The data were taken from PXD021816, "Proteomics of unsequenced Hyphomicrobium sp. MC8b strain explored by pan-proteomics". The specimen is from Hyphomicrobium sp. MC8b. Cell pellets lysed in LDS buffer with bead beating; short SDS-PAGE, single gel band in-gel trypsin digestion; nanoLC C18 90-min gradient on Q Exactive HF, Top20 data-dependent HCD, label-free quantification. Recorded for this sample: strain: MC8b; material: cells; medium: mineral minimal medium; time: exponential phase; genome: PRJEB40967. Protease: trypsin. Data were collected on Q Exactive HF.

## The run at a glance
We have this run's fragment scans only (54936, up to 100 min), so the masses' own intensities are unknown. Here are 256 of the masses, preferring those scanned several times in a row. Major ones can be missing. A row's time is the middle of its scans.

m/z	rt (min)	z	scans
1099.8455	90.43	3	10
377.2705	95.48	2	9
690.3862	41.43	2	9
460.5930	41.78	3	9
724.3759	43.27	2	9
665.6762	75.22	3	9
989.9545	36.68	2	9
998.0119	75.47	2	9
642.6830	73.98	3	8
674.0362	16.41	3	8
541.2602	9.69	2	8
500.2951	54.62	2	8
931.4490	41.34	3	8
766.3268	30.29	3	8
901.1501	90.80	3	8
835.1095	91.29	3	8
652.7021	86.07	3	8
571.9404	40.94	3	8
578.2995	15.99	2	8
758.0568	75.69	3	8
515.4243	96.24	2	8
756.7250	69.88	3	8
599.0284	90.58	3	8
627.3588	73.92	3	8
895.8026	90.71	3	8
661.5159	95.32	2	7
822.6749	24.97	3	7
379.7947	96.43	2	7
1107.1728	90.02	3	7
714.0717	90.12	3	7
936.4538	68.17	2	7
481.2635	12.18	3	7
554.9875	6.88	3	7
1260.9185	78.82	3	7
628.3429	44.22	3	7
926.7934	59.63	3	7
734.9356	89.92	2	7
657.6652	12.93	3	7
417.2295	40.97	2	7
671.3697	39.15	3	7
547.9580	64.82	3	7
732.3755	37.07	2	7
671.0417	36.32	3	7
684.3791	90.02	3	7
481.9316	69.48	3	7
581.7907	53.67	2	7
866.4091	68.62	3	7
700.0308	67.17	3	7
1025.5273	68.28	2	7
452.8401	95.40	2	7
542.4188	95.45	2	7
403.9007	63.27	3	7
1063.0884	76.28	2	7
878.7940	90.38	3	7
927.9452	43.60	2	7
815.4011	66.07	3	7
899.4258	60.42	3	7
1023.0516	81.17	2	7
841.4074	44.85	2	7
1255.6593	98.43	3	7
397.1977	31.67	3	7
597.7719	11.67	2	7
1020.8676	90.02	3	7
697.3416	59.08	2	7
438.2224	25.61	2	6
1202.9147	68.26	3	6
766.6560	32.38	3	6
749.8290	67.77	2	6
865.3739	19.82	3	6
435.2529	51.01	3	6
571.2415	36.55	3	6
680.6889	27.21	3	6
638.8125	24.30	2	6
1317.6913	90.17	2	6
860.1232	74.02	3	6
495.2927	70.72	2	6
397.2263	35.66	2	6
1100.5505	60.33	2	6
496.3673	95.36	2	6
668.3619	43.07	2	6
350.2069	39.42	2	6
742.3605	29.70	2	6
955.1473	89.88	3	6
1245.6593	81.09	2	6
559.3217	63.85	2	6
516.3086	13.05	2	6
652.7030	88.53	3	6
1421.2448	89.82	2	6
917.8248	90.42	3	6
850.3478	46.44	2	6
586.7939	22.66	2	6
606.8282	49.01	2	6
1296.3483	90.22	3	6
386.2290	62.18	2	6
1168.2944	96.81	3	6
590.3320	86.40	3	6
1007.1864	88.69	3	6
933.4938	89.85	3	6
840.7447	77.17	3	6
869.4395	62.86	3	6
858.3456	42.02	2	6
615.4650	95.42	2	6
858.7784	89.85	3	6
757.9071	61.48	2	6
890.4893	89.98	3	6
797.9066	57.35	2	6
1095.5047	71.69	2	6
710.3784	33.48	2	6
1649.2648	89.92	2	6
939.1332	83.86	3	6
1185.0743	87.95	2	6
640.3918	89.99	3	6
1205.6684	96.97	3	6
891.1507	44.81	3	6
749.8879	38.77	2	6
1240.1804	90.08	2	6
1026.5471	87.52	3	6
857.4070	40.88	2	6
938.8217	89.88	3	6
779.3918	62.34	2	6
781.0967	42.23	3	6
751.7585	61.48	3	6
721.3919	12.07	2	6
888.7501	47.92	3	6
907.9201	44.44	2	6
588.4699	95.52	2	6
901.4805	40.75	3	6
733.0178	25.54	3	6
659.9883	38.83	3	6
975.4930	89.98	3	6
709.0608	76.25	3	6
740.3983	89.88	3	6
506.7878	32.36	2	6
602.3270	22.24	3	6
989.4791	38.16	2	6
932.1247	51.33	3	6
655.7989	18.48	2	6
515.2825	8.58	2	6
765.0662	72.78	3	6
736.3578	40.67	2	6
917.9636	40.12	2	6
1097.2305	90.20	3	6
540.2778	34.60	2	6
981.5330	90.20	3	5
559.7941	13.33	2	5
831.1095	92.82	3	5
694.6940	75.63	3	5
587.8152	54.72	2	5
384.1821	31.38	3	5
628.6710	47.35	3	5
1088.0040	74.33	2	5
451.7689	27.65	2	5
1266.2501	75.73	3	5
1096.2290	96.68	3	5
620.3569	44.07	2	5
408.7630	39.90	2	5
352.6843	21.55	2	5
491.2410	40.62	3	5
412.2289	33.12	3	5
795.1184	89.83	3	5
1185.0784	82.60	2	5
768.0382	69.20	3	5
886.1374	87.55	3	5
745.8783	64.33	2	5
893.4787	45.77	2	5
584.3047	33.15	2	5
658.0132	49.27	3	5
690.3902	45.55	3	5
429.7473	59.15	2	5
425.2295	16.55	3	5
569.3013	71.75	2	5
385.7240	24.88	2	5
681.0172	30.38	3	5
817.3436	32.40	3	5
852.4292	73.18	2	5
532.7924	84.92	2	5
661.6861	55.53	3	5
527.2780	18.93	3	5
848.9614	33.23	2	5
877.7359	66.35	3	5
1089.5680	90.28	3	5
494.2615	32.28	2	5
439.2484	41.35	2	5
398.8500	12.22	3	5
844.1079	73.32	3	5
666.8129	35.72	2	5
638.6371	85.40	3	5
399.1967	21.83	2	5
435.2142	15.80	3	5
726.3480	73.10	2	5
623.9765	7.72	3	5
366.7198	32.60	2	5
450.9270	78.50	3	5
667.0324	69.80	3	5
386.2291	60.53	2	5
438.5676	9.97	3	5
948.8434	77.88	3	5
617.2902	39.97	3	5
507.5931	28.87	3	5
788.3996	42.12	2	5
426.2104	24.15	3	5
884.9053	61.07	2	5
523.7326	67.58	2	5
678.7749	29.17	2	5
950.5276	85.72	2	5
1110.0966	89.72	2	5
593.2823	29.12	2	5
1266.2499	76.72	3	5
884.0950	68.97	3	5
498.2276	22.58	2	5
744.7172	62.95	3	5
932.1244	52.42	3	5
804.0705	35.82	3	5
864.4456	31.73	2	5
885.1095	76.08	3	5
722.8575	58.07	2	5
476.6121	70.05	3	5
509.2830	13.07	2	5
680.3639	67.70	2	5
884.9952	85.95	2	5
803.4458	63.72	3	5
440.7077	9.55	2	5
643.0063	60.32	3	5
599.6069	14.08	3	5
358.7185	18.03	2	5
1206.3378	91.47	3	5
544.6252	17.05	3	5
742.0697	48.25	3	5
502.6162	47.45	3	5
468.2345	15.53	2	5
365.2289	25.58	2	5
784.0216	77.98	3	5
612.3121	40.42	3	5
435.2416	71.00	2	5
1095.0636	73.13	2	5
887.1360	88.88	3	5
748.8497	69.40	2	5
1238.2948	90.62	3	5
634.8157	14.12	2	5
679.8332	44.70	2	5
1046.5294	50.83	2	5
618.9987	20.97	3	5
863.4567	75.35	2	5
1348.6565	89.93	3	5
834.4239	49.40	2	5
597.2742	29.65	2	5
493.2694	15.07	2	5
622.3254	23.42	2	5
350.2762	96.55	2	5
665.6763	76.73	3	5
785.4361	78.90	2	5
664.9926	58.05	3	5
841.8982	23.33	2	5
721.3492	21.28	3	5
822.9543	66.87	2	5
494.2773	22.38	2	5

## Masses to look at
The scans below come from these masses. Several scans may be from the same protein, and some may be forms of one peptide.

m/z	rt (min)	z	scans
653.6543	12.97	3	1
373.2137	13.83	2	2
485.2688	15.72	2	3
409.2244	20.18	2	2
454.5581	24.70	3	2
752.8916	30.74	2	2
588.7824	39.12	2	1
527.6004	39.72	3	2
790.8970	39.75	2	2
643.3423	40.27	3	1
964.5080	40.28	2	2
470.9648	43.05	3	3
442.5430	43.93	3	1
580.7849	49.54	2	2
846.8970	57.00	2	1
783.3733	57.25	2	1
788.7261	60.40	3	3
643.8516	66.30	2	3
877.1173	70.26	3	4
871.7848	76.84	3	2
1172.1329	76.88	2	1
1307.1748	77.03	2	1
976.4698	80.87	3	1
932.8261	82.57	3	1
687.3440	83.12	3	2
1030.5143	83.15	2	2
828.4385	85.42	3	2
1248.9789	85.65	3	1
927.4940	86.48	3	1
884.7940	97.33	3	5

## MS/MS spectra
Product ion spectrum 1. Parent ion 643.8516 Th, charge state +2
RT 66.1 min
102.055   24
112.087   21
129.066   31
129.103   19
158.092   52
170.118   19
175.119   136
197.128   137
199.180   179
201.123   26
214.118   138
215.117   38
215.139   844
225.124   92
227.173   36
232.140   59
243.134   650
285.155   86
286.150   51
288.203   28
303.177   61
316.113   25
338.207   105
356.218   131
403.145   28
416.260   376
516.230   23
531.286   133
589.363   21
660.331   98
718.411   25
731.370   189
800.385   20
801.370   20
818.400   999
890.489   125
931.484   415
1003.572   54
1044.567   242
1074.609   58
Ion assignments: {"175.119": "y1 +R", "232.140": "y2 +G", "303.177": "y3 +A", "416.260": "y4 +L", "531.286": "y5 +D", "660.331": "y6 +E", "731.370": "y7 +A", "818.400": "y8 +S", "931.484": "y9 +I", "1044.567": "y10 +L", "243.134": "b2 +EI", "356.218": "b3 +L", "158.092": "y1-NH3", "215.117": "y2-NH3", "286.150": "y3-NH3", "800.385": "y8-H2O", "801.370": "y8-NH3", "225.124": "b2-H2O", "338.207": "b3-H2O", "102.055": "a1", "215.139": "a2", "129.066": "int AG", "199.180": "int IL-CO", "201.123": "int IS", "227.173": "int IL", "316.113": "int AED", "403.145": "int SAED", "112.087": "R-NH3 immonium"}
Best hit: EILISAEDLAGR [firm]

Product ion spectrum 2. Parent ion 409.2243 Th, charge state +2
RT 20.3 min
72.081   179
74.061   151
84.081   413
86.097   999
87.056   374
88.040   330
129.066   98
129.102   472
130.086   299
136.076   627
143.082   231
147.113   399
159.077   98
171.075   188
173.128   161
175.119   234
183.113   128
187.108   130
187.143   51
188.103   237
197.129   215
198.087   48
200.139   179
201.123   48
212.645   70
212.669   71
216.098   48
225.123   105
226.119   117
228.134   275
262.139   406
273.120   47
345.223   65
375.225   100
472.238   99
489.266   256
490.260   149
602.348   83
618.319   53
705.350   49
Ion assignments: {"147.113": "y1 +K", "262.139": "y2 +D", "375.225": "y3 +I", "489.266": "y4 +N", "602.348": "y5 +L", "216.098": "b2 +NT", "129.102": "y1-H2O", "130.086": "y1-NH3", "472.238": "y4-NH3", "198.087": "b2-H2O", "87.056": "a1", "188.103": "a2", "200.139": "int LN-CO", "228.134": "int LN", "74.061": "T immonium", "84.081": "K-NH3 immonium", "86.097": "L/I immonium", "88.040": "D immonium"}
Best hit: NTLNIDK [good]

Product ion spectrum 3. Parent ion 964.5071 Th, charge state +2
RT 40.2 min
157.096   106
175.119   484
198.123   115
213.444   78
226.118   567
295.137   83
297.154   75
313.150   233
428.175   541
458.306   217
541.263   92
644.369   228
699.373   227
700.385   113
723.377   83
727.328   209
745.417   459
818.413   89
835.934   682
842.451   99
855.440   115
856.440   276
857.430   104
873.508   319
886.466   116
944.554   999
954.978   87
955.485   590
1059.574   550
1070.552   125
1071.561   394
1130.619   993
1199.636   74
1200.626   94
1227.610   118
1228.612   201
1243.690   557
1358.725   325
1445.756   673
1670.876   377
Ion assignments: {"175.119": "y1 +R", "458.306": "y4 +VIA", "644.369": "y6 +GE", "745.417": "y7 +T", "873.508": "y8 +K", "944.554": "y9 +A", "1059.574": "y10 +D", "1130.619": "y11 +A", "1243.690": "y12 +I", "1358.725": "y13 +D", "1445.756": "y14 +S", "723.377": "y14²⁺", "1670.876": "y16 +PQ", "835.934": "y16²⁺", "886.466": "y17²⁺ +T", "157.096": "b2 +GV", "955.485": "prec-H2O²⁺", "198.123": "int PQ-CO", "226.118": "int PQ", "295.137": "int PQS-H2O", "313.150": "int PQS", "428.175": "int PQSD", "541.263": "int PQSDI"}
Best hit: GVTPQSDIADAKTGEVIAR [firm]

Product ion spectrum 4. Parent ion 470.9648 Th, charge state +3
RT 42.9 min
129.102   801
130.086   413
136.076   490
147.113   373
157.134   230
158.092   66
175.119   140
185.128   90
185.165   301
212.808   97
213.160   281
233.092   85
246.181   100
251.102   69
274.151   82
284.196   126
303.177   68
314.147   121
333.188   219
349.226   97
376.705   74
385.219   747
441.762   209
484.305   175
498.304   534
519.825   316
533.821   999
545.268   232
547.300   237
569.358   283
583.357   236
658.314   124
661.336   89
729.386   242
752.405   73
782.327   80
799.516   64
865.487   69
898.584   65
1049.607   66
Ion assignments: {"147.113": "y1 +K", "246.181": "y2 +V", "213.160": "b2 +VL", "385.219": "b6²⁺", "441.762": "b7²⁺ +I", "498.304": "b8²⁺ +L", "533.821": "b9²⁺ +A", "583.357": "b10²⁺ +V", "129.102": "y1-H2O", "130.086": "y1-NH3", "752.405": "b6-NH3", "376.705": "b6-NH3²⁺", "865.487": "b7-NH3", "1049.607": "b9-NH3", "185.165": "a2", "157.134": "int LA-CO", "185.128": "int LA", "284.196": "int LAV"}
Best hit: VLRREDILAVVK [firm]

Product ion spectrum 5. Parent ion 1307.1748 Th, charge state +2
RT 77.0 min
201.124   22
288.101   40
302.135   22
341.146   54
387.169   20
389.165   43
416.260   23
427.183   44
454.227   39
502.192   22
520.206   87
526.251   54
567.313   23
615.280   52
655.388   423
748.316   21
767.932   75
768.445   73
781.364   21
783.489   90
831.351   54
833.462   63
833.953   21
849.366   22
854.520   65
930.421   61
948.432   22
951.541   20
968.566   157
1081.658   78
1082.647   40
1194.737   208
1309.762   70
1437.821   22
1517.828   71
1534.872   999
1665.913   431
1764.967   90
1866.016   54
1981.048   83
Ion assignments: {"416.260": "y4", "655.388": "y7 +PAA", "783.489": "y8 +K", "854.520": "y9 +A", "968.566": "y10 +N", "1081.658": "y11 +I", "1194.737": "y12 +L", "1309.762": "y13 +D", "1437.821": "y14 +Q", "1534.872": "y15 +P", "767.932": "y15²⁺", "1665.913": "y16 +M", "833.462": "y16²⁺", "1764.967": "y17 +V", "1866.016": "y18 +T", "1981.048": "y19 +D", "520.206": "b5", "748.316": "b7 +ID", "849.366": "b8 +T", "948.432": "b9 +V", "951.541": "y10-NH3", "1517.828": "y15-NH3", "288.101": "b3-H2O", "387.169": "b4-H2O", "502.192": "b5-H2O", "615.280": "b6-H2O", "831.351": "b8-H2O", "930.421": "b9-H2O", "201.124": "int TV", "302.135": "int SVD", "341.146": "int PQD", "389.165": "int SSVD", "454.227": "int PQDL", "567.313": "int PQDLI"}
Best hit: MSSVDIDTVMPQDLINAKPAAAAVR [firm]

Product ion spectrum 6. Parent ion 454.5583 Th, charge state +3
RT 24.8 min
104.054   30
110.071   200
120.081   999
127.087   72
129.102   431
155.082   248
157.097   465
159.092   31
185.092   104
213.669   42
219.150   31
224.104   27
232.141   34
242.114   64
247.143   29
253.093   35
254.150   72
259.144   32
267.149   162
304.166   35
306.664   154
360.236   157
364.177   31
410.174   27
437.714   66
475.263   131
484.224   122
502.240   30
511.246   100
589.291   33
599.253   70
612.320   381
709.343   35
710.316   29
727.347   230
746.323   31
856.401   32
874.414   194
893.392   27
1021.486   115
Ion assignments: {"360.236": "y3 +RGK", "475.263": "y4 +D", "612.320": "y5 +H", "306.664": "y5²⁺", "727.347": "y6 +D", "364.177": "y6²⁺", "874.414": "y7 +F", "437.714": "y7²⁺", "1021.486": "y8 +F", "511.246": "y8²⁺", "589.291": "y10²⁺ +GV", "185.092": "b2 +SP", "242.114": "b3 +G", "129.102": "y1-H2O", "709.343": "y6-H2O", "710.316": "y6-NH3", "856.401": "y7-H2O", "502.240": "y8-H2O²⁺", "224.104": "b3-H2O", "157.097": "a2", "127.087": "int PG-CO", "155.082": "int PG", "219.150": "int VF-CO", "247.143": "int VF", "253.093": "int DH", "254.150": "int PGV", "304.166": "int GVF", "410.174": "int FFD", "110.071": "H immonium", "120.081": "F immonium"}
Best hit: SPGVFFDHDRGK [firm]

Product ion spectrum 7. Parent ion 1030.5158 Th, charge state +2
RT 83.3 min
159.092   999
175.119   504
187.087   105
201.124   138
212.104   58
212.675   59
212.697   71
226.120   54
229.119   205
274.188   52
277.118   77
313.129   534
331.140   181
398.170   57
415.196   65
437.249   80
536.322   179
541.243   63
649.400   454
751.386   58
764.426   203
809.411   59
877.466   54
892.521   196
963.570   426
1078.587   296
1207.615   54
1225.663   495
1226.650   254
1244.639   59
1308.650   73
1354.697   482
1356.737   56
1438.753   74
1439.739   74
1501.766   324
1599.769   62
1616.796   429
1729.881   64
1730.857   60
Ion assignments: {"175.119": "y1 +R", "274.188": "y2 +V", "437.249": "y3 +Y", "536.322": "y4 +V", "649.400": "y5 +I", "764.426": "y6 +D", "892.521": "y7 +K", "963.570": "y8 +A", "1078.587": "y9 +D", "1225.663": "y10 +F", "1354.697": "y11 +E", "1501.766": "y12 +F", "751.386": "y12²⁺", "1616.796": "y13 +D", "1729.881": "y14 +L", "331.140": "b3 +GSW", "1599.769": "y13-NH3", "313.129": "b3-H2O", "541.243": "b5-H2O", "201.124": "int LD-CO", "229.119": "int LD", "277.118": "int FE", "415.196": "int WLD", "159.092": "W immonium"}
Best hit: GSWLDFEFDAKDIVYVR [good]

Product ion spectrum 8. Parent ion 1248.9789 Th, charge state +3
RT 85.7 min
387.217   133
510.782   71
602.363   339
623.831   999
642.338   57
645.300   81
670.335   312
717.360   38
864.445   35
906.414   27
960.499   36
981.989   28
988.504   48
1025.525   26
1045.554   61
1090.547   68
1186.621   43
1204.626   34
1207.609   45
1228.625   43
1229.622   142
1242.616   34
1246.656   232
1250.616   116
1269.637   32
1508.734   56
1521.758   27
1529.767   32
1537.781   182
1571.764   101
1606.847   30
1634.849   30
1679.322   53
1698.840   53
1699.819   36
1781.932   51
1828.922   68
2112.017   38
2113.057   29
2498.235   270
Ion assignments: {"602.363": "y6", "510.782": "y9²⁺ +RFD", "1246.656": "y11 +PE", "623.831": "y11²⁺", "1508.734": "y13 +FD", "981.989": "y17²⁺", "1537.781": "y28²⁺", "1679.322": "y31²⁺ +PGE", "387.217": "b3 +VMR", "670.335": "b6 +PGE", "864.445": "b8 +PP", "1207.609": "b11 +TIE", "1521.758": "b15", "1634.849": "b16 +L", "1781.932": "b17 +F", "988.504": "b19²⁺ +HG", "2498.235": "b23", "1571.764": "b28²⁺", "1228.625": "y11-H2O", "1229.622": "y11-NH3", "717.360": "b14-NH3²⁺", "1698.840": "b31-NH3²⁺", "642.338": "a6", "1606.847": "a16", "1242.616": "prec-H2O³⁺", "645.300": "int PERFD"}
Best hit: VMRPGEPPTIEAATALFHGLFFDPERFDLSAVGR via the M+1 peak [good]

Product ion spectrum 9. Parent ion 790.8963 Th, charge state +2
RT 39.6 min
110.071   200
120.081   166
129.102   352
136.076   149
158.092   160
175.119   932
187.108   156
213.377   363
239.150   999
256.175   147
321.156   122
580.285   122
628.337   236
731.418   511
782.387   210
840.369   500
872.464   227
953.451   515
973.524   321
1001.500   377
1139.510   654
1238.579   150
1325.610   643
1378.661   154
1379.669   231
Ion assignments: {"175.119": "y1 +R", "580.285": "y4 +NQY", "840.369": "y6 +ME", "953.451": "y7 +L", "1139.510": "y9 +GE", "1238.579": "y10 +V", "1325.610": "y11 +S", "256.175": "b2 +VR", "628.337": "b6", "872.464": "b8 +LM", "1001.500": "b9 +E", "158.092": "y1-NH3", "321.156": "y2-NH3", "239.150": "b2-NH3", "782.387": "prec-NH3²⁺", "187.108": "int SV", "136.076": "Y immonium"}
Best hit: VRSVGELMENQYR [firm]

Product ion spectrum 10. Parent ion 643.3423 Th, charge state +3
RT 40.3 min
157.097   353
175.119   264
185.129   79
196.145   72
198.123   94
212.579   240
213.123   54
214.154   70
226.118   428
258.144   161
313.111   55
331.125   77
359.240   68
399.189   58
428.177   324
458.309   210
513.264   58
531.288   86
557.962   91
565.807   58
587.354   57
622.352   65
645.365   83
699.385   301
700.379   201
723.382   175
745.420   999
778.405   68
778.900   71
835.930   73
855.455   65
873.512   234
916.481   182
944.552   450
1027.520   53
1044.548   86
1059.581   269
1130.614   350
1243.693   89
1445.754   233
The same neutral mass as scan 3, at another charge and at about the same time. Recurring here: that scan's y8, y9, y10, y11, y12, y14, y14²⁺ and y16²⁺.
Ion assignments: {"175.119": "y1 +R", "359.240": "y3 +IA", "458.309": "y4 +V", "587.354": "y5 +E", "745.420": "y7 +TG", "873.512": "y8 +K", "944.552": "y9 +A", "1059.581": "y10 +D", "1130.614": "y11 +A", "565.807": "y11²⁺", "1243.693": "y12 +I", "622.352": "y12²⁺", "1445.754": "y14 +SD", "723.382": "y14²⁺", "835.930": "y16²⁺ +PQ", "157.097": "b2 +GV", "258.144": "b3 +T", "778.405": "y15-H2O²⁺", "778.900": "y15-NH3²⁺", "185.129": "int IA", "198.123": "int PQ-CO", "226.118": "int PQ", "313.111": "int QSD-H2O", "331.125": "int QSD", "428.177": "int PQSD"}
Best hit: GVTPQSDIADAKTGEVIAR [firm]

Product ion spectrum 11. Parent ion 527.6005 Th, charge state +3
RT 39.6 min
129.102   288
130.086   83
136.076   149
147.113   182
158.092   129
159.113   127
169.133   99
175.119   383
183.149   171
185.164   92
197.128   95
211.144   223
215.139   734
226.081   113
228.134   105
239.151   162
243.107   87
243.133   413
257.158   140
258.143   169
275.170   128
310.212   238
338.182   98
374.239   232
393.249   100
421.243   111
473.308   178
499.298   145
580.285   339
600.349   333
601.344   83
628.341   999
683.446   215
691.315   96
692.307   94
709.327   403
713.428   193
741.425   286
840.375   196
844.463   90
Same neutral mass as scan 9, at another charge and at about the same time. Shared peaks include scan 9's b6, y1 and y4.
Ion assignments: {"175.119": "y1 +R", "338.182": "y2 +Y", "580.285": "y4 +NQ", "709.327": "y5 +E", "499.298": "b5", "628.341": "b6 +E", "741.425": "b7 +L", "158.092": "y1-NH3", "691.315": "y5-H2O", "239.151": "b2-NH3", "600.349": "a6", "713.428": "a7", "215.139": "int EL-CO", "243.107": "int NQ", "243.133": "int EL", "136.076": "Y immonium"}
Best hit: VRSVGELMENQYR [firm]

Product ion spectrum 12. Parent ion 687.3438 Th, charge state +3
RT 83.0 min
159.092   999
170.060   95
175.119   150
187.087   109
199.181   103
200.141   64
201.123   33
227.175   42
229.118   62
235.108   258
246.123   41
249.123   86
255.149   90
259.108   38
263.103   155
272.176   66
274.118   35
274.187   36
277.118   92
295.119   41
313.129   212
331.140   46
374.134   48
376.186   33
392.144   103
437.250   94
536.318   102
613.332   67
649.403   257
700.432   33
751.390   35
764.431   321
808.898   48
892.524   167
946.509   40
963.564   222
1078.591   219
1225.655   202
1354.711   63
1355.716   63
Same neutral mass as scan 7, in a different charge state and at about the same time. The peaks in common include that scan's y5, y6, y7, y8, y9, y10, y11 and y12²⁺.
Ion assignments: {"175.119": "y1 +R", "274.187": "y2 +V", "437.250": "y3 +Y", "536.318": "y4 +V", "649.403": "y5 +I", "764.431": "y6 +D", "892.524": "y7 +K", "963.564": "y8 +A", "1078.591": "y9 +D", "1225.655": "y10 +F", "613.332": "y10²⁺", "1354.711": "y11 +E", "751.390": "y12²⁺ +F", "808.898": "y13²⁺ +D", "331.140": "b3 +GSW", "313.129": "b3-H2O", "200.141": "int AK", "201.123": "int LD-CO", "229.118": "int LD", "235.108": "int DF-CO", "246.123": "int SW-CO", "249.123": "int FE-CO", "259.108": "int FE-H2O", "263.103": "int DF", "274.118": "int SW", "277.118": "int FE", "374.134": "int DFE-H2O", "376.186": "int LDF", "392.144": "int DFE", "159.092": "W immonium", "1355.716": "y11 iso1"}
Best hit: GSWLDFEFDAKDIVYVR [firm]

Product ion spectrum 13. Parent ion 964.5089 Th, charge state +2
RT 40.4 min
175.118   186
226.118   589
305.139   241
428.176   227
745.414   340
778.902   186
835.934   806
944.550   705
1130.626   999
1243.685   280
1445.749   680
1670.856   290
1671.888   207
Same neutral mass as scan 10, in a different charge state and at about the same time. Shared peaks include scan 10's y1, y7, y9, y12, y14 and y16²⁺.
Ion assignments: {"175.118": "y1 +R", "745.414": "y7", "944.550": "y9 +AK", "1243.685": "y12 +IAD", "1445.749": "y14 +SD", "1670.856": "y16 +PQ", "835.934": "y16²⁺", "778.902": "y15-NH3²⁺", "226.118": "int PQ", "428.176": "int PQSD"}
Best hit: GVTPQSDIADAKTGEVIAR [good]

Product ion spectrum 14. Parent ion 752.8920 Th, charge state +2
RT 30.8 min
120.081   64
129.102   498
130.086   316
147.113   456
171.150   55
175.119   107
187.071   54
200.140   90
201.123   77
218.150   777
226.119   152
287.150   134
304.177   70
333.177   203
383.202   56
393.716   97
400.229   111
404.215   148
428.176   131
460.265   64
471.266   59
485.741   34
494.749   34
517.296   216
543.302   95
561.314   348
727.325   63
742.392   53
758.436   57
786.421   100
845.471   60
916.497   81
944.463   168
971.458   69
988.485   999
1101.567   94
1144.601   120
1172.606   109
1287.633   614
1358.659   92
Ion assignments: {"147.113": "y1 +K", "218.150": "y2 +A", "333.177": "y3 +D", "404.215": "y4 +A", "517.296": "y5 +I", "944.463": "y9", "304.177": "b2 +FR", "460.265": "b4 +GV", "561.314": "b5 +T", "786.421": "b7 +PQ", "393.716": "b7²⁺", "988.485": "b9 +SD", "494.749": "b9²⁺", "1101.567": "b10 +I", "1172.606": "b11 +A", "1287.633": "b12 +D", "1358.659": "b13 +A", "129.102": "y1-H2O", "130.086": "y1-NH3", "200.140": "y2-H2O", "201.123": "y2-NH3", "287.150": "b2-NH3", "543.302": "b5-H2O", "971.458": "b9-NH3", "485.741": "b9-H2O²⁺", "758.436": "a7", "187.071": "int AD", "226.119": "int PQ", "428.176": "int PQSD", "120.081": "F immonium"}
Best hit: FRGVTPQSDIADAK [firm]

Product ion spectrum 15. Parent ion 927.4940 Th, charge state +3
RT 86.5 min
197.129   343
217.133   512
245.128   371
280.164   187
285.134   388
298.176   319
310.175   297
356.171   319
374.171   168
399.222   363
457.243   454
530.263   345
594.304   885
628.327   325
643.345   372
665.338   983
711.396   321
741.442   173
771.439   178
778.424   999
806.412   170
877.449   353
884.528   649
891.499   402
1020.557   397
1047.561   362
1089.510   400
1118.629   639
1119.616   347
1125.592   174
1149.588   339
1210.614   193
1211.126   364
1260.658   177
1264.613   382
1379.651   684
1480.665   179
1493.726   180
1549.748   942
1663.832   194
Ion assignments: {"310.175": "y2 +YK", "457.243": "y3 +F", "594.304": "y4 +H", "665.338": "y5 +A", "778.424": "y6 +L", "891.499": "y7 +I", "1020.557": "y8 +E", "1149.588": "y9 +E", "1264.613": "y10 +D", "1379.651": "y11 +D", "1549.748": "y13 +GL", "771.439": "b7", "884.528": "b8 +L", "1118.629": "b10 +YA", "197.129": "int PV", "280.164": "int PVT-H2O", "285.134": "int HF", "298.176": "int PVT", "356.171": "int AHF", "399.222": "int PVTT", "530.263": "int PVTTM", "643.345": "int PVTTML"}
Best hit: KLPVTTMLYALGLDDEEILAHFYK [firm]

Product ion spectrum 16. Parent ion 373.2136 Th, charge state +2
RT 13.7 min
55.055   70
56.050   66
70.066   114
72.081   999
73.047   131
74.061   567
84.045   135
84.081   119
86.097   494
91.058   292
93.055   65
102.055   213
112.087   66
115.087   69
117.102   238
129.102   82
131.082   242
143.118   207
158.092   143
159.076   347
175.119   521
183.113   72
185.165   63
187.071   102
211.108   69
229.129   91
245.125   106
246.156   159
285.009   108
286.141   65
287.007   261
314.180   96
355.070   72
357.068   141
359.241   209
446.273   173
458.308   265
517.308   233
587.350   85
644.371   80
Relative to scan 3, this peptide measures about 1182.59 Da lighter. Recurring here: that scan's y1, y4 and y6.
Ion assignments: {"175.119": "y1 +R", "246.156": "y2 +A", "359.241": "y3 +I", "458.308": "y4 +V", "587.350": "y5 +E", "644.371": "y6 +G", "159.076": "b2 +TG", "158.092": "y1-NH3", "229.129": "y2-NH3", "314.180": "y6-NH3²⁺", "74.061": "a1", "131.082": "a2", "187.071": "int GE", "286.141": "int GEV", "72.081": "V immonium", "84.045": "E-H2O immonium", "86.097": "L/I immonium", "102.055": "E immonium", "112.087": "R-NH3 immonium"}
Best hit: TGEVIAR [firm]

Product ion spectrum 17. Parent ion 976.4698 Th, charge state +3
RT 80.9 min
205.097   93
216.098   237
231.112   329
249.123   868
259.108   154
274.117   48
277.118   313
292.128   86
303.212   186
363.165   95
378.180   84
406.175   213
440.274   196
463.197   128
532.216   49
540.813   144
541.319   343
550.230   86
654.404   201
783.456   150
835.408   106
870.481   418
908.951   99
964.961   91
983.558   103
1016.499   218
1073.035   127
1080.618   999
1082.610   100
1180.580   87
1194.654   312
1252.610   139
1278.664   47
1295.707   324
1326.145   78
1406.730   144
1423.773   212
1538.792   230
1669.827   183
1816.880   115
Ion assignments: {"303.212": "y2 +KR", "440.274": "y3 +H", "541.319": "y4 +T", "654.404": "y5 +I", "783.456": "y6 +E", "870.481": "y7 +S", "983.558": "y8 +L", "1080.618": "y9 +P", "540.813": "y9²⁺", "1194.654": "y10 +N", "1295.707": "y11 +T", "1423.773": "y12 +Q", "1538.792": "y13 +D", "1669.827": "y14 +M", "835.408": "y14²⁺", "1816.880": "y15 +F", "908.951": "y15²⁺", "1016.499": "y17²⁺ +SQ", "1073.035": "y18²⁺ +L", "1180.580": "y20²⁺ +SQ", "1252.610": "y22²⁺ +GS", "1326.145": "y23²⁺ +F", "277.118": "b2 +EF", "1278.664": "y11-NH3", "1406.730": "y12-NH3", "259.108": "b2-H2O", "406.175": "b3-H2O", "463.197": "b4-H2O", "550.230": "b5-H2O", "249.123": "a2", "205.097": "int FG", "216.098": "int SQ", "274.117": "int FGS-H2O", "292.128": "int FGS", "363.165": "int SQF"}
Best hit: EFFGSSQLSQFMDQTNPLSEITHKR [firm]

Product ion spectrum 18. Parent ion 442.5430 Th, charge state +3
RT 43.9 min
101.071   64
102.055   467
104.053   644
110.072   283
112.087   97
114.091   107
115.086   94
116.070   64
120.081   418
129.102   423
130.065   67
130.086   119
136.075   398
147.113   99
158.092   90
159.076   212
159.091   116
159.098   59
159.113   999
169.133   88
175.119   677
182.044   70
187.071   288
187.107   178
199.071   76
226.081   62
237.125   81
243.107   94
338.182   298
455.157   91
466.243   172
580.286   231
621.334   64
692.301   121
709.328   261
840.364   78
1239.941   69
Relative to scan 9, the neutral mass is about 255.17 Da lighter. Shared peaks include scan 9's y1, y4 and y6.
Ion assignments: {"175.119": "y1 +R", "338.182": "y2 +Y", "466.243": "y3 +Q", "580.286": "y4 +N", "709.328": "y5 +E", "840.364": "y6 +M", "187.107": "b2 +SV", "158.092": "y1-NH3", "692.301": "y5-NH3", "159.113": "a2", "159.076": "int GE-CO", "187.071": "int GE", "243.107": "int NQ", "101.071": "Q immonium", "102.055": "E immonium", "104.053": "M immonium", "112.087": "R-NH3 immonium", "136.075": "Y immonium"}
Best hit: SVGELMENQYR [firm]

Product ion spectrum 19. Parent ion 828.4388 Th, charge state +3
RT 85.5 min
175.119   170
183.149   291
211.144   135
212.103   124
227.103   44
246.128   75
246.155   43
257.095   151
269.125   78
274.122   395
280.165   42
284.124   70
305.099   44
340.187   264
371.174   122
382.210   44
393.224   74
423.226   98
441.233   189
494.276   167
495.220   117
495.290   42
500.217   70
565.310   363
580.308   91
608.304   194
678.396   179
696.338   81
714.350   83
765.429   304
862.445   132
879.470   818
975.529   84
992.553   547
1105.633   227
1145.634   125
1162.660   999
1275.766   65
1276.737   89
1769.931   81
Ion assignments: {"175.119": "y1 +R", "246.155": "y2 +A", "393.224": "y3 +F", "494.276": "y4 +T", "565.310": "y5 +A", "678.396": "y6 +L", "765.429": "y7 +S", "879.470": "y8 +N", "992.553": "y9 +I", "1105.633": "y10 +L", "1162.660": "y11 +G", "274.122": "b2 +IC(+57.02)", "371.174": "b3 +P", "714.350": "b6 +IET", "862.445": "y8-NH3", "975.529": "y9-NH3", "1145.634": "y11-NH3", "696.338": "b6-H2O", "246.128": "a2", "183.149": "int PI-CO", "211.144": "int PI", "212.103": "int PN", "227.103": "int PE", "269.125": "int GPN", "284.124": "int PEG", "340.187": "int PIE", "382.210": "int GPNI", "441.233": "int PIET", "495.220": "int PEGPN", "495.290": "int PNIGL", "500.217": "int C(+57.02)PIE", "608.304": "int PEGPNI"}
Best hit: IC(+57.02)PIETPEGPNIGLINSLATFAR [firm]

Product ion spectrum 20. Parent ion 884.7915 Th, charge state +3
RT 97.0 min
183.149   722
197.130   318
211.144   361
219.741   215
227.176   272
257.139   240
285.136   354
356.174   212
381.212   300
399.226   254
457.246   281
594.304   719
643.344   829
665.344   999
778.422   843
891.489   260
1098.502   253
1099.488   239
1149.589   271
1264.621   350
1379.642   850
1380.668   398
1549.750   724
Compared with scan 15, this peptide measures about 128.11 Da lighter. Recurring here: scan 15's y3, y4, y5, y6, y9, y10, y11 and y13. Moved by the same mass: scan 15's b7 to 643.344 (b6 here).
Ion assignments: {"457.246": "y3 +FYK", "594.304": "y4 +H", "665.344": "y5 +A", "778.422": "y6 +L", "1149.589": "y9 +EEI", "1264.621": "y10 +D", "1379.642": "y11 +D", "1549.750": "y13 +GL", "211.144": "b2 +LP", "643.344": "b6", "183.149": "a2", "197.130": "int PV", "227.176": "int IL", "257.139": "int HF-CO", "285.136": "int HF", "356.174": "int AHF", "399.226": "int PVTT"}
Best hit: LPVTTMLYALGLDDEEILAHFYK [good]

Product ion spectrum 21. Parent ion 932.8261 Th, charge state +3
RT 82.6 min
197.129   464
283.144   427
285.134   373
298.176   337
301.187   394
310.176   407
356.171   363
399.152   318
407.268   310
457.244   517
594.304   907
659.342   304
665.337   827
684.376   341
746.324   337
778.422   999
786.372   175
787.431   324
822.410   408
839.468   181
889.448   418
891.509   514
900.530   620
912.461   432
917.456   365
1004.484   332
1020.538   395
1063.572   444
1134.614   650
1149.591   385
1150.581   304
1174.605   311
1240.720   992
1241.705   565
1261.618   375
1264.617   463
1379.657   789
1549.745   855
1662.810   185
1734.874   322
Compared with scan 15, the neutral mass is about 16.00 Da heavier. Recurring here: scan 15's y5, y6, y7, y8, y9, y10, y11 and y13. Shifted by that mass: scan 15's b7 to 787.431, b8 to 900.530, b10 to 1134.614.
Ion assignments: {"310.176": "y2 +YK", "457.244": "y3 +F", "594.304": "y4 +H", "665.337": "y5 +A", "778.422": "y6 +L", "891.509": "y7 +I", "1020.538": "y8 +E", "1149.591": "y9 +E", "1264.617": "y10 +D", "1379.657": "y11 +D", "1549.745": "y13 +GL", "1662.810": "y14 +L", "787.431": "b7", "900.530": "b8 +L", "1063.572": "b9 +Y", "1134.614": "b10 +A", "1240.720": "b12-CH4SO", "197.129": "int PV", "285.134": "int HF", "298.176": "int PVT", "356.171": "int AHF", "659.342": "int PVTTM(+15.99)L"}
Best hit: KLPVTTM(+15.99)LYALGLDDEEILAHFYK [firm]

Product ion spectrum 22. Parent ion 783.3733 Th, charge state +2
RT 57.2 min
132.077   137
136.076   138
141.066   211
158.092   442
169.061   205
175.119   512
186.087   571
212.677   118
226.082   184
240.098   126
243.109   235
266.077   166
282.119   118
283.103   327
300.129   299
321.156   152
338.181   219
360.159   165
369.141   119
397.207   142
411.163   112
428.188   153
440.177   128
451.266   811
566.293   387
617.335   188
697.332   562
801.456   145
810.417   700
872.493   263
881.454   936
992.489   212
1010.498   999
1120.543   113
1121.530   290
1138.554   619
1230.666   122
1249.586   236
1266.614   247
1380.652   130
Ion assignments: {"175.119": "y1 +R", "338.181": "y2 +Y", "451.266": "y3 +I", "566.293": "y4 +D", "697.332": "y5 +M", "810.417": "y6 +L", "881.454": "y7 +A", "1010.498": "y8 +E", "1138.554": "y9 +Q", "1266.614": "y10 +Q", "1380.652": "y11 +N", "186.087": "b2 +NA", "300.129": "b3 +N", "428.188": "b4 +Q", "321.156": "y2-NH3", "992.489": "y8-H2O", "1120.543": "y9-H2O", "1121.530": "y9-NH3", "1249.586": "y10-NH3", "169.061": "b2-NH3", "282.119": "b3-H2O", "283.103": "b3-NH3", "411.163": "b4-NH3", "158.092": "a2", "243.109": "int NQ", "360.159": "int LMD", "136.076": "Y immonium"}
Best hit: NANQQEALMDIYR [firm]

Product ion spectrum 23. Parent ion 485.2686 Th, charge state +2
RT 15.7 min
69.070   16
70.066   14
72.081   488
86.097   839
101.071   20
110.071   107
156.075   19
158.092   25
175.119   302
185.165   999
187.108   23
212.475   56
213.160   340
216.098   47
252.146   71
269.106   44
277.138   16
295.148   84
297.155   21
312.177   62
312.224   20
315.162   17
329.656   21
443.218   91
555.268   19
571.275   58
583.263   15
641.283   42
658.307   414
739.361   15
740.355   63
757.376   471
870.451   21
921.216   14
Ion assignments: {"175.119": "y1 +R", "312.177": "y2 +H", "443.218": "y3 +M", "571.275": "y4 +Q", "658.307": "y5 +S", "329.656": "y5²⁺", "757.376": "y6 +V", "870.451": "y7 +I", "213.160": "b2 +VI", "312.224": "b3 +V", "158.092": "y1-NH3", "295.148": "y2-NH3", "641.283": "y5-NH3", "739.361": "y6-H2O", "740.355": "y6-NH3", "185.165": "a2", "187.108": "int VS", "216.098": "int SQ", "269.106": "int MH", "72.081": "V immonium", "86.097": "L/I immonium", "101.071": "Q immonium", "110.071": "H immonium"}
Best hit: VIVSQMHR [firm]

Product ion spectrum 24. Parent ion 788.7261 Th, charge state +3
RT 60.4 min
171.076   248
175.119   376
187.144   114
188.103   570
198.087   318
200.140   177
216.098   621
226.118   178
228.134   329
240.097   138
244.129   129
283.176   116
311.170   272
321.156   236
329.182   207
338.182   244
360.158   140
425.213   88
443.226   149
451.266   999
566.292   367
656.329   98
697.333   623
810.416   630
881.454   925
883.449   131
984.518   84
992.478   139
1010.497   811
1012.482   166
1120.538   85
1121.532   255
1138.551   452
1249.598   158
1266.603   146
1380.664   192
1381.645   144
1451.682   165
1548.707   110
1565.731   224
Against scan 22, this peptide measures about 798.42 Da heavier. Shared peaks include scan 22's y4, y5, y6, y7, y8, y9, y10 and y11. Moved by the same mass: scan 22's b2 to 984.518 (b9 here).
Ion assignments: {"175.119": "y1 +R", "338.182": "y2 +Y", "451.266": "y3 +I", "566.292": "y4 +D", "697.333": "y5 +M", "810.416": "y6 +L", "881.454": "y7 +A", "1010.497": "y8 +E", "1138.551": "y9 +Q", "1266.603": "y10 +Q", "1380.664": "y11 +N", "1451.682": "y12 +A", "1565.731": "y13 +N", "216.098": "b2 +NT", "329.182": "b3 +L", "443.226": "b4 +N", "984.518": "b9", "321.156": "y2-NH3", "992.478": "y8-H2O", "1120.538": "y9-H2O", "1121.532": "y9-NH3", "1249.598": "y10-NH3", "1548.707": "y13-NH3", "198.087": "b2-H2O", "311.170": "b3-H2O", "425.213": "b4-H2O", "188.103": "a2", "200.140": "int LN-CO", "228.134": "int LN", "244.129": "int DK", "360.158": "int LMD"}
Best hit: NTLNIDKNANQQEALMDIYR [firm]

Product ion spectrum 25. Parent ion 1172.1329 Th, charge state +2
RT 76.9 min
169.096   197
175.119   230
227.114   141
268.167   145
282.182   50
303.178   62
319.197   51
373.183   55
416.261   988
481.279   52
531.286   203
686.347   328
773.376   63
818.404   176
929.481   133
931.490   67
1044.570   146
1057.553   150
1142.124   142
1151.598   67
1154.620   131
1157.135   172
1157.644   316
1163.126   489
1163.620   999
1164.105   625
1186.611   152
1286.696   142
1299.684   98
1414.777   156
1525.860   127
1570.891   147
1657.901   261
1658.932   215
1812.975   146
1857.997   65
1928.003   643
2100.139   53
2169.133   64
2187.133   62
Ion assignments: {"175.119": "y1 +R", "303.178": "y3 +AG", "416.261": "y4 +L", "531.286": "y5 +D", "818.404": "y8 +SAE", "931.490": "y9 +I", "1044.570": "y10 +L", "1157.644": "y11 +I", "1286.696": "y12 +E", "1414.777": "y13 +K", "1570.891": "y15 +GV", "1057.553": "y20²⁺"}
Best hit: ARELGEN(+0.98)GVKEILISAEDLAGR via the M+2 peak [tentative]; ARELGENGVKEILISAEDLAGR via the M+3 peak [tentative]
A deamidated peptide is hard to tell from a heavier isotope of the unmodified one.

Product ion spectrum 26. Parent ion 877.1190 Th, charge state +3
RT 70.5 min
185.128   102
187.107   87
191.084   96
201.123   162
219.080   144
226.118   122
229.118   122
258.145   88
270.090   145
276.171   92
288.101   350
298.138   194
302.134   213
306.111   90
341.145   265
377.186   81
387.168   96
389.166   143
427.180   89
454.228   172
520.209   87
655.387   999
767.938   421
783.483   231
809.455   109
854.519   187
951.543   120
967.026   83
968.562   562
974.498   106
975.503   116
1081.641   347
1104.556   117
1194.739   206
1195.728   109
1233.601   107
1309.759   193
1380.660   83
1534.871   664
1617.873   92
Relative to scan 5, the neutral mass is about 16.00 Da heavier. Recurring here: that scan's y8, y9, y10, y11, y12, y13, y15 and y15²⁺.
Ion assignments: {"655.387": "y7", "783.483": "y8 +K", "854.519": "y9 +A", "968.562": "y10 +N", "1081.641": "y11 +I", "1194.739": "y12 +L", "1309.759": "y13 +D", "1534.871": "y15 +PQ", "767.938": "y15²⁺", "219.080": "b2 +MS", "306.111": "b3 +S", "520.209": "b5 +VD", "951.543": "y10-NH3", "288.101": "b3-H2O", "387.168": "b4-H2O", "191.084": "a2", "187.107": "int SV", "201.123": "int TV", "226.118": "int PQ", "229.118": "int DI", "302.134": "int SVD", "341.145": "int PQD", "389.166": "int SSVD", "454.228": "int PQDL"}
Best hit: MSSVDIDTVM(+15.99)PQDLINAKPAAAAVR [good]

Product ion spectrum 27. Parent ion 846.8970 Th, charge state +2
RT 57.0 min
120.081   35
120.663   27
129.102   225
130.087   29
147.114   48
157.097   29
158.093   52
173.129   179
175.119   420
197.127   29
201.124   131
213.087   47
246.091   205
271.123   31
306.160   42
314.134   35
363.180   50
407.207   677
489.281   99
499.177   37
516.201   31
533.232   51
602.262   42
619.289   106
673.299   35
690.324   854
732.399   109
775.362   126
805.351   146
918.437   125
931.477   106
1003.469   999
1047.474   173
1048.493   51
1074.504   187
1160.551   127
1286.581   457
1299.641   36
Ion assignments: {"175.119": "y1 +R", "306.160": "y2 +M", "407.207": "y3 +T", "619.289": "y5 +PD", "690.324": "y6 +A", "805.351": "y7 +D", "918.437": "y8 +L", "1047.474": "y9 +E", "1160.551": "y10 +L", "246.091": "b2 +MN", "533.232": "b4 +MR", "775.362": "b6 +LE", "1003.469": "b8 +LD", "1074.504": "b9 +A", "1286.581": "b11 +PD", "158.093": "y1-NH3", "602.262": "y5-NH3", "673.299": "y6-NH3", "1299.641": "y11-NH3", "516.201": "b4-NH3", "213.087": "int PD", "314.134": "int PDT"}
Best hit: MNMRLELDAPDTMR [firm]

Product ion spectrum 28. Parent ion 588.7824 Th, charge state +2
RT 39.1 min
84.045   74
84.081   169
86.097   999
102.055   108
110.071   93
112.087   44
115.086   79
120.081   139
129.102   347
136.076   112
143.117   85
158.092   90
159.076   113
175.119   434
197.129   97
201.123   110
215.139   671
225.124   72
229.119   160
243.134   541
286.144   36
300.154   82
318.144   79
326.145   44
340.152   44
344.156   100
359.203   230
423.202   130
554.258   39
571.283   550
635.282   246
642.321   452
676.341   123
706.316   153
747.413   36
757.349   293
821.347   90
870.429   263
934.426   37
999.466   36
Ion assignments: {"175.119": "y1 +R", "423.202": "y3 +TM(+15.99)", "635.282": "y5 +PD", "318.144": "y5²⁺", "706.316": "y6 +A", "821.347": "y7 +D", "934.426": "y8 +L", "243.134": "b2 +LE", "158.092": "y1-NH3", "359.203": "y3-CH4SO", "571.283": "y5-CH4SO", "286.144": "y5-CH4SO²⁺", "642.321": "y6-CH4SO", "757.349": "y7-CH4SO", "870.429": "y8-CH4SO", "225.124": "b2-H2O", "215.139": "a2", "201.123": "int LD-CO", "229.119": "int LD", "300.154": "int LDA", "84.045": "E-H2O immonium", "86.097": "L/I immonium", "102.055": "E immonium", "112.087": "R-NH3 immonium"}
Best hit: LELDAPDTM(+15.99)R [firm]

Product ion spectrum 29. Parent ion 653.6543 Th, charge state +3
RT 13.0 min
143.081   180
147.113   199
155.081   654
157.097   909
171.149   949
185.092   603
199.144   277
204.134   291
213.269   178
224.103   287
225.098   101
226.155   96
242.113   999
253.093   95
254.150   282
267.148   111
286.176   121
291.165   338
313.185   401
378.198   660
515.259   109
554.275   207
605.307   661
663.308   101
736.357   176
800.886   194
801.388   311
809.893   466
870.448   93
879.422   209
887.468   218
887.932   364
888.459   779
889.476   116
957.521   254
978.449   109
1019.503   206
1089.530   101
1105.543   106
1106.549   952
Against scan 6, the neutral mass is about 597.29 Da heavier. Shared peaks include that scan's b2 and b3. Moved by the same mass, divided by the ion's charge: that scan's y3 to 957.521 (y9 here), y5²⁺ to 605.307 (y11²⁺ here), y7²⁺ to 736.357 (y13²⁺ here), y8²⁺ to 809.893 (y14²⁺ here), y10²⁺ to 887.932 (y16²⁺ here).
Ion assignments: {"147.113": "y1 +K", "204.134": "y2 +G", "291.165": "y3 +S", "378.198": "y4 +S", "515.259": "y5 +H", "957.521": "y9", "605.307": "y11²⁺ +HD", "736.357": "y13²⁺ +FD", "809.893": "y14²⁺ +F", "887.932": "y16²⁺ +GV", "185.092": "b2 +SP", "242.113": "b3 +G", "800.886": "y14-H2O²⁺", "879.422": "y16-NH3²⁺", "224.103": "b3-H2O", "157.097": "a2", "155.081": "int PG", "225.098": "int HS", "253.093": "int DH", "254.150": "int PGV", "801.388": "y14-H2O²⁺ iso1"}
Best hit: SPGVFFDHDRGKTHSSGK [firm]

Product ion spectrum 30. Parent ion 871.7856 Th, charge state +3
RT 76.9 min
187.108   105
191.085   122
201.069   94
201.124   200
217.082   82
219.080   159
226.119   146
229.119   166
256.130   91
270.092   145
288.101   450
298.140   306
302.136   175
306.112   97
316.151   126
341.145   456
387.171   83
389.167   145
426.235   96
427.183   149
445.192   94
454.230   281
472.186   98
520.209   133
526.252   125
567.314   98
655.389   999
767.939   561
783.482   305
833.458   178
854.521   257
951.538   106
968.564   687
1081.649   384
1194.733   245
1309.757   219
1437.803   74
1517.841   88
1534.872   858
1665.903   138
Same neutral mass as scan 5, in a different charge state and at about the same time. Shared peaks include that scan's y10, y11, y12, y13, y15, y15²⁺, y16 and y16²⁺.
Ion assignments: {"655.389": "y7", "783.482": "y8 +K", "854.521": "y9 +A", "968.564": "y10 +N", "1081.649": "y11 +I", "1194.733": "y12 +L", "1309.757": "y13 +D", "1534.872": "y15 +PQ", "767.939": "y15²⁺", "1665.903": "y16 +M", "833.458": "y16²⁺", "219.080": "b2 +MS", "306.112": "b3 +S", "520.209": "b5 +VD", "951.538": "y10-NH3", "1517.841": "y15-NH3", "201.069": "b2-H2O", "288.101": "b3-H2O", "387.171": "b4-H2O", "191.085": "a2", "187.108": "int SV", "201.124": "int TV", "217.082": "int DT", "226.119": "int PQ", "229.119": "int DI", "298.140": "int DTV-H2O", "302.136": "int SVD", "316.151": "int DTV", "341.145": "int PQD", "389.167": "int SSVD", "445.192": "int DIDT", "454.230": "int PQDL", "472.186": "int MPQD", "567.314": "int PQDLI"}
Best hit: MSSVDIDTVMPQDLINAKPAAAAVR [firm]

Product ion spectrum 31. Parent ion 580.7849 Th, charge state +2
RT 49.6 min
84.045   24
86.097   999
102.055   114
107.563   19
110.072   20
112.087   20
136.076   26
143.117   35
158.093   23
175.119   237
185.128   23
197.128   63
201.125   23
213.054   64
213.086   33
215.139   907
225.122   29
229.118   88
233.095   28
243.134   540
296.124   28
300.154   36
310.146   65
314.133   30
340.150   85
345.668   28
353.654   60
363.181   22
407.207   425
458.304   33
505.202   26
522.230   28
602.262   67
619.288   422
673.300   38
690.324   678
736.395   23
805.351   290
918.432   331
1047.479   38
Compared with scan 28, the neutral mass is about 16.00 Da lighter. Shared peaks include that scan's b2 and y1. Moved by the same mass, divided by the ion's charge: scan 28's y3 to 407.207, y5 to 619.288, y5²⁺ to 310.146, y6 to 690.324, y7 to 805.351.
Ion assignments: {"175.119": "y1 +R", "407.207": "y3 +TM", "522.230": "y4 +D", "619.288": "y5 +P", "310.146": "y5²⁺", "690.324": "y6 +A", "345.668": "y6²⁺", "805.351": "y7 +D", "918.432": "y8 +L", "1047.479": "y9 +E", "243.134": "b2 +LE", "158.093": "y1-NH3", "505.202": "y4-NH3", "602.262": "y5-NH3", "673.300": "y6-NH3", "225.122": "b2-H2O", "215.139": "a2", "201.125": "int LD-CO", "213.086": "int PD", "229.118": "int LD", "233.095": "int TM", "296.124": "int PDT-H2O", "300.154": "int LDA", "314.133": "int PDT", "84.045": "E-H2O immonium", "86.097": "L/I immonium", "102.055": "E immonium", "112.087": "R-NH3 immonium"}
Best hit: LELDAPDTMR [firm]

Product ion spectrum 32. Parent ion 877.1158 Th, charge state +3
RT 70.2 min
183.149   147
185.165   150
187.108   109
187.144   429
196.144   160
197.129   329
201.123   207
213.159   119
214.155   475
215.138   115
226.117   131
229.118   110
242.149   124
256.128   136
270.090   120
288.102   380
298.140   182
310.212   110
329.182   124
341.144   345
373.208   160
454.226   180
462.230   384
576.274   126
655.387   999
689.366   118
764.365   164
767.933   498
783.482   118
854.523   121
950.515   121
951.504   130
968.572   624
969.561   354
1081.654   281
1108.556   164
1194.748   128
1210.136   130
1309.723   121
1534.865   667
The same precursor as scan 26 and at about the same time. The peaks in common include that scan's y7, y8, y9, y10, y11, y12, y15 and y15²⁺.
Ion assignments: {"655.387": "y7", "783.482": "y8 +K", "854.523": "y9 +A", "968.572": "y10 +N", "1081.654": "y11 +I", "1194.748": "y12 +L", "1534.865": "y15 +PQD", "767.933": "y15²⁺", "288.102": "b3-H2O", "242.149": "int AAV", "341.144": "int PQD"}
Best hit: MSSVDIDTVM(+15.99)PQDLINAKPAAAAVR [good]

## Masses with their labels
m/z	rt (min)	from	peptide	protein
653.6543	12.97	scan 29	SPGVFFDHDRGKTHSSGK	rpoB
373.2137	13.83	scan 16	TGEVIAR	rpoB
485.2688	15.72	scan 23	VIVSQMHR	rpoB
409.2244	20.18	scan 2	NTLNIDK	rpoB
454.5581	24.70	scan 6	SPGVFFDHDRGK	rpoB
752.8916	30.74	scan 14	FRGVTPQSDIADAK	rpoB
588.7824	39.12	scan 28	LELDAPDTM(+15.99)R	rpoB
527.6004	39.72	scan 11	VRSVGELMENQYR	rpoB
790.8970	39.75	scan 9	VRSVGELMENQYR	rpoB
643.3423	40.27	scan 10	GVTPQSDIADAKTGEVIAR	rpoB
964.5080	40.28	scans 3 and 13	GVTPQSDIADAKTGEVIAR	rpoB
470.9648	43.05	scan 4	VLRREDILAVVK	rpoB
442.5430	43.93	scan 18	SVGELMENQYR	rpoB
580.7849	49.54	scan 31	LELDAPDTMR	rpoB
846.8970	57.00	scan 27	MNMRLELDAPDTMR	rpoB
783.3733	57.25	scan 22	NANQQEALMDIYR	rpoB
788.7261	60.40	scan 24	NTLNIDKNANQQEALMDIYR	rpoB
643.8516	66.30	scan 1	EILISAEDLAGR	rpoB
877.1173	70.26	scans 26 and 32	MSSVDIDTVM(+15.99)PQDLINAKPAAAAVR	rpoB
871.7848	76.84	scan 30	MSSVDIDTVMPQDLINAKPAAAAVR	rpoB
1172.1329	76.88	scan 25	ARELGEN(+0.98)GVKEILISAEDLAGR via the M+2 peak (uncertain)	rpoB
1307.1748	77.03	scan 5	MSSVDIDTVMPQDLINAKPAAAAVR	rpoB
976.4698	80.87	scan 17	EFFGSSQLSQFMDQTNPLSEITHKR	rpoB
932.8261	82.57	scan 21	KLPVTTM(+15.99)LYALGLDDEEILAHFYK	rpoB (or a close relative)
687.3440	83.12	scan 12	GSWLDFEFDAKDIVYVR	rpoB
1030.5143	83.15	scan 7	GSWLDFEFDAKDIVYVR	rpoB
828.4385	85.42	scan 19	IC(+57.02)PIETPEGPNIGLINSLATFAR	rpoB
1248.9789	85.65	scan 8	VMRPGEPPTIEAATALFHGLFFDPERFDLSAVGR via the M+1 peak	rpoB
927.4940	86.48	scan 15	KLPVTTMLYALGLDDEEILAHFYK	rpoB (or a close relative)
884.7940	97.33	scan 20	LPVTTMLYALGLDDEEILAHFYK	rpoB (or a close relative)

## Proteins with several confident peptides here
- Scans 1, 2, 3, 4, 5, 6, 7, 8, 9, 10, 11, 12, 13, 14, 15, 16, 17, 18, 19, 20, 21, 22, 23, 24, 25, 26, 27, 28, 29, 30, 31 and 32: 23 peptides of DNA-directed RNA polymerase subunit beta (rpoB, N0BCF3, Hyphomicrobium denitrificans). These scans cover residues 151-176, 188-204, 210-233, 253-273, 283-304, 358-411, 414-439, 462-474, 488-537 and 567-589 of its 1383 residues. 2 of the peptides could also come from a close relative.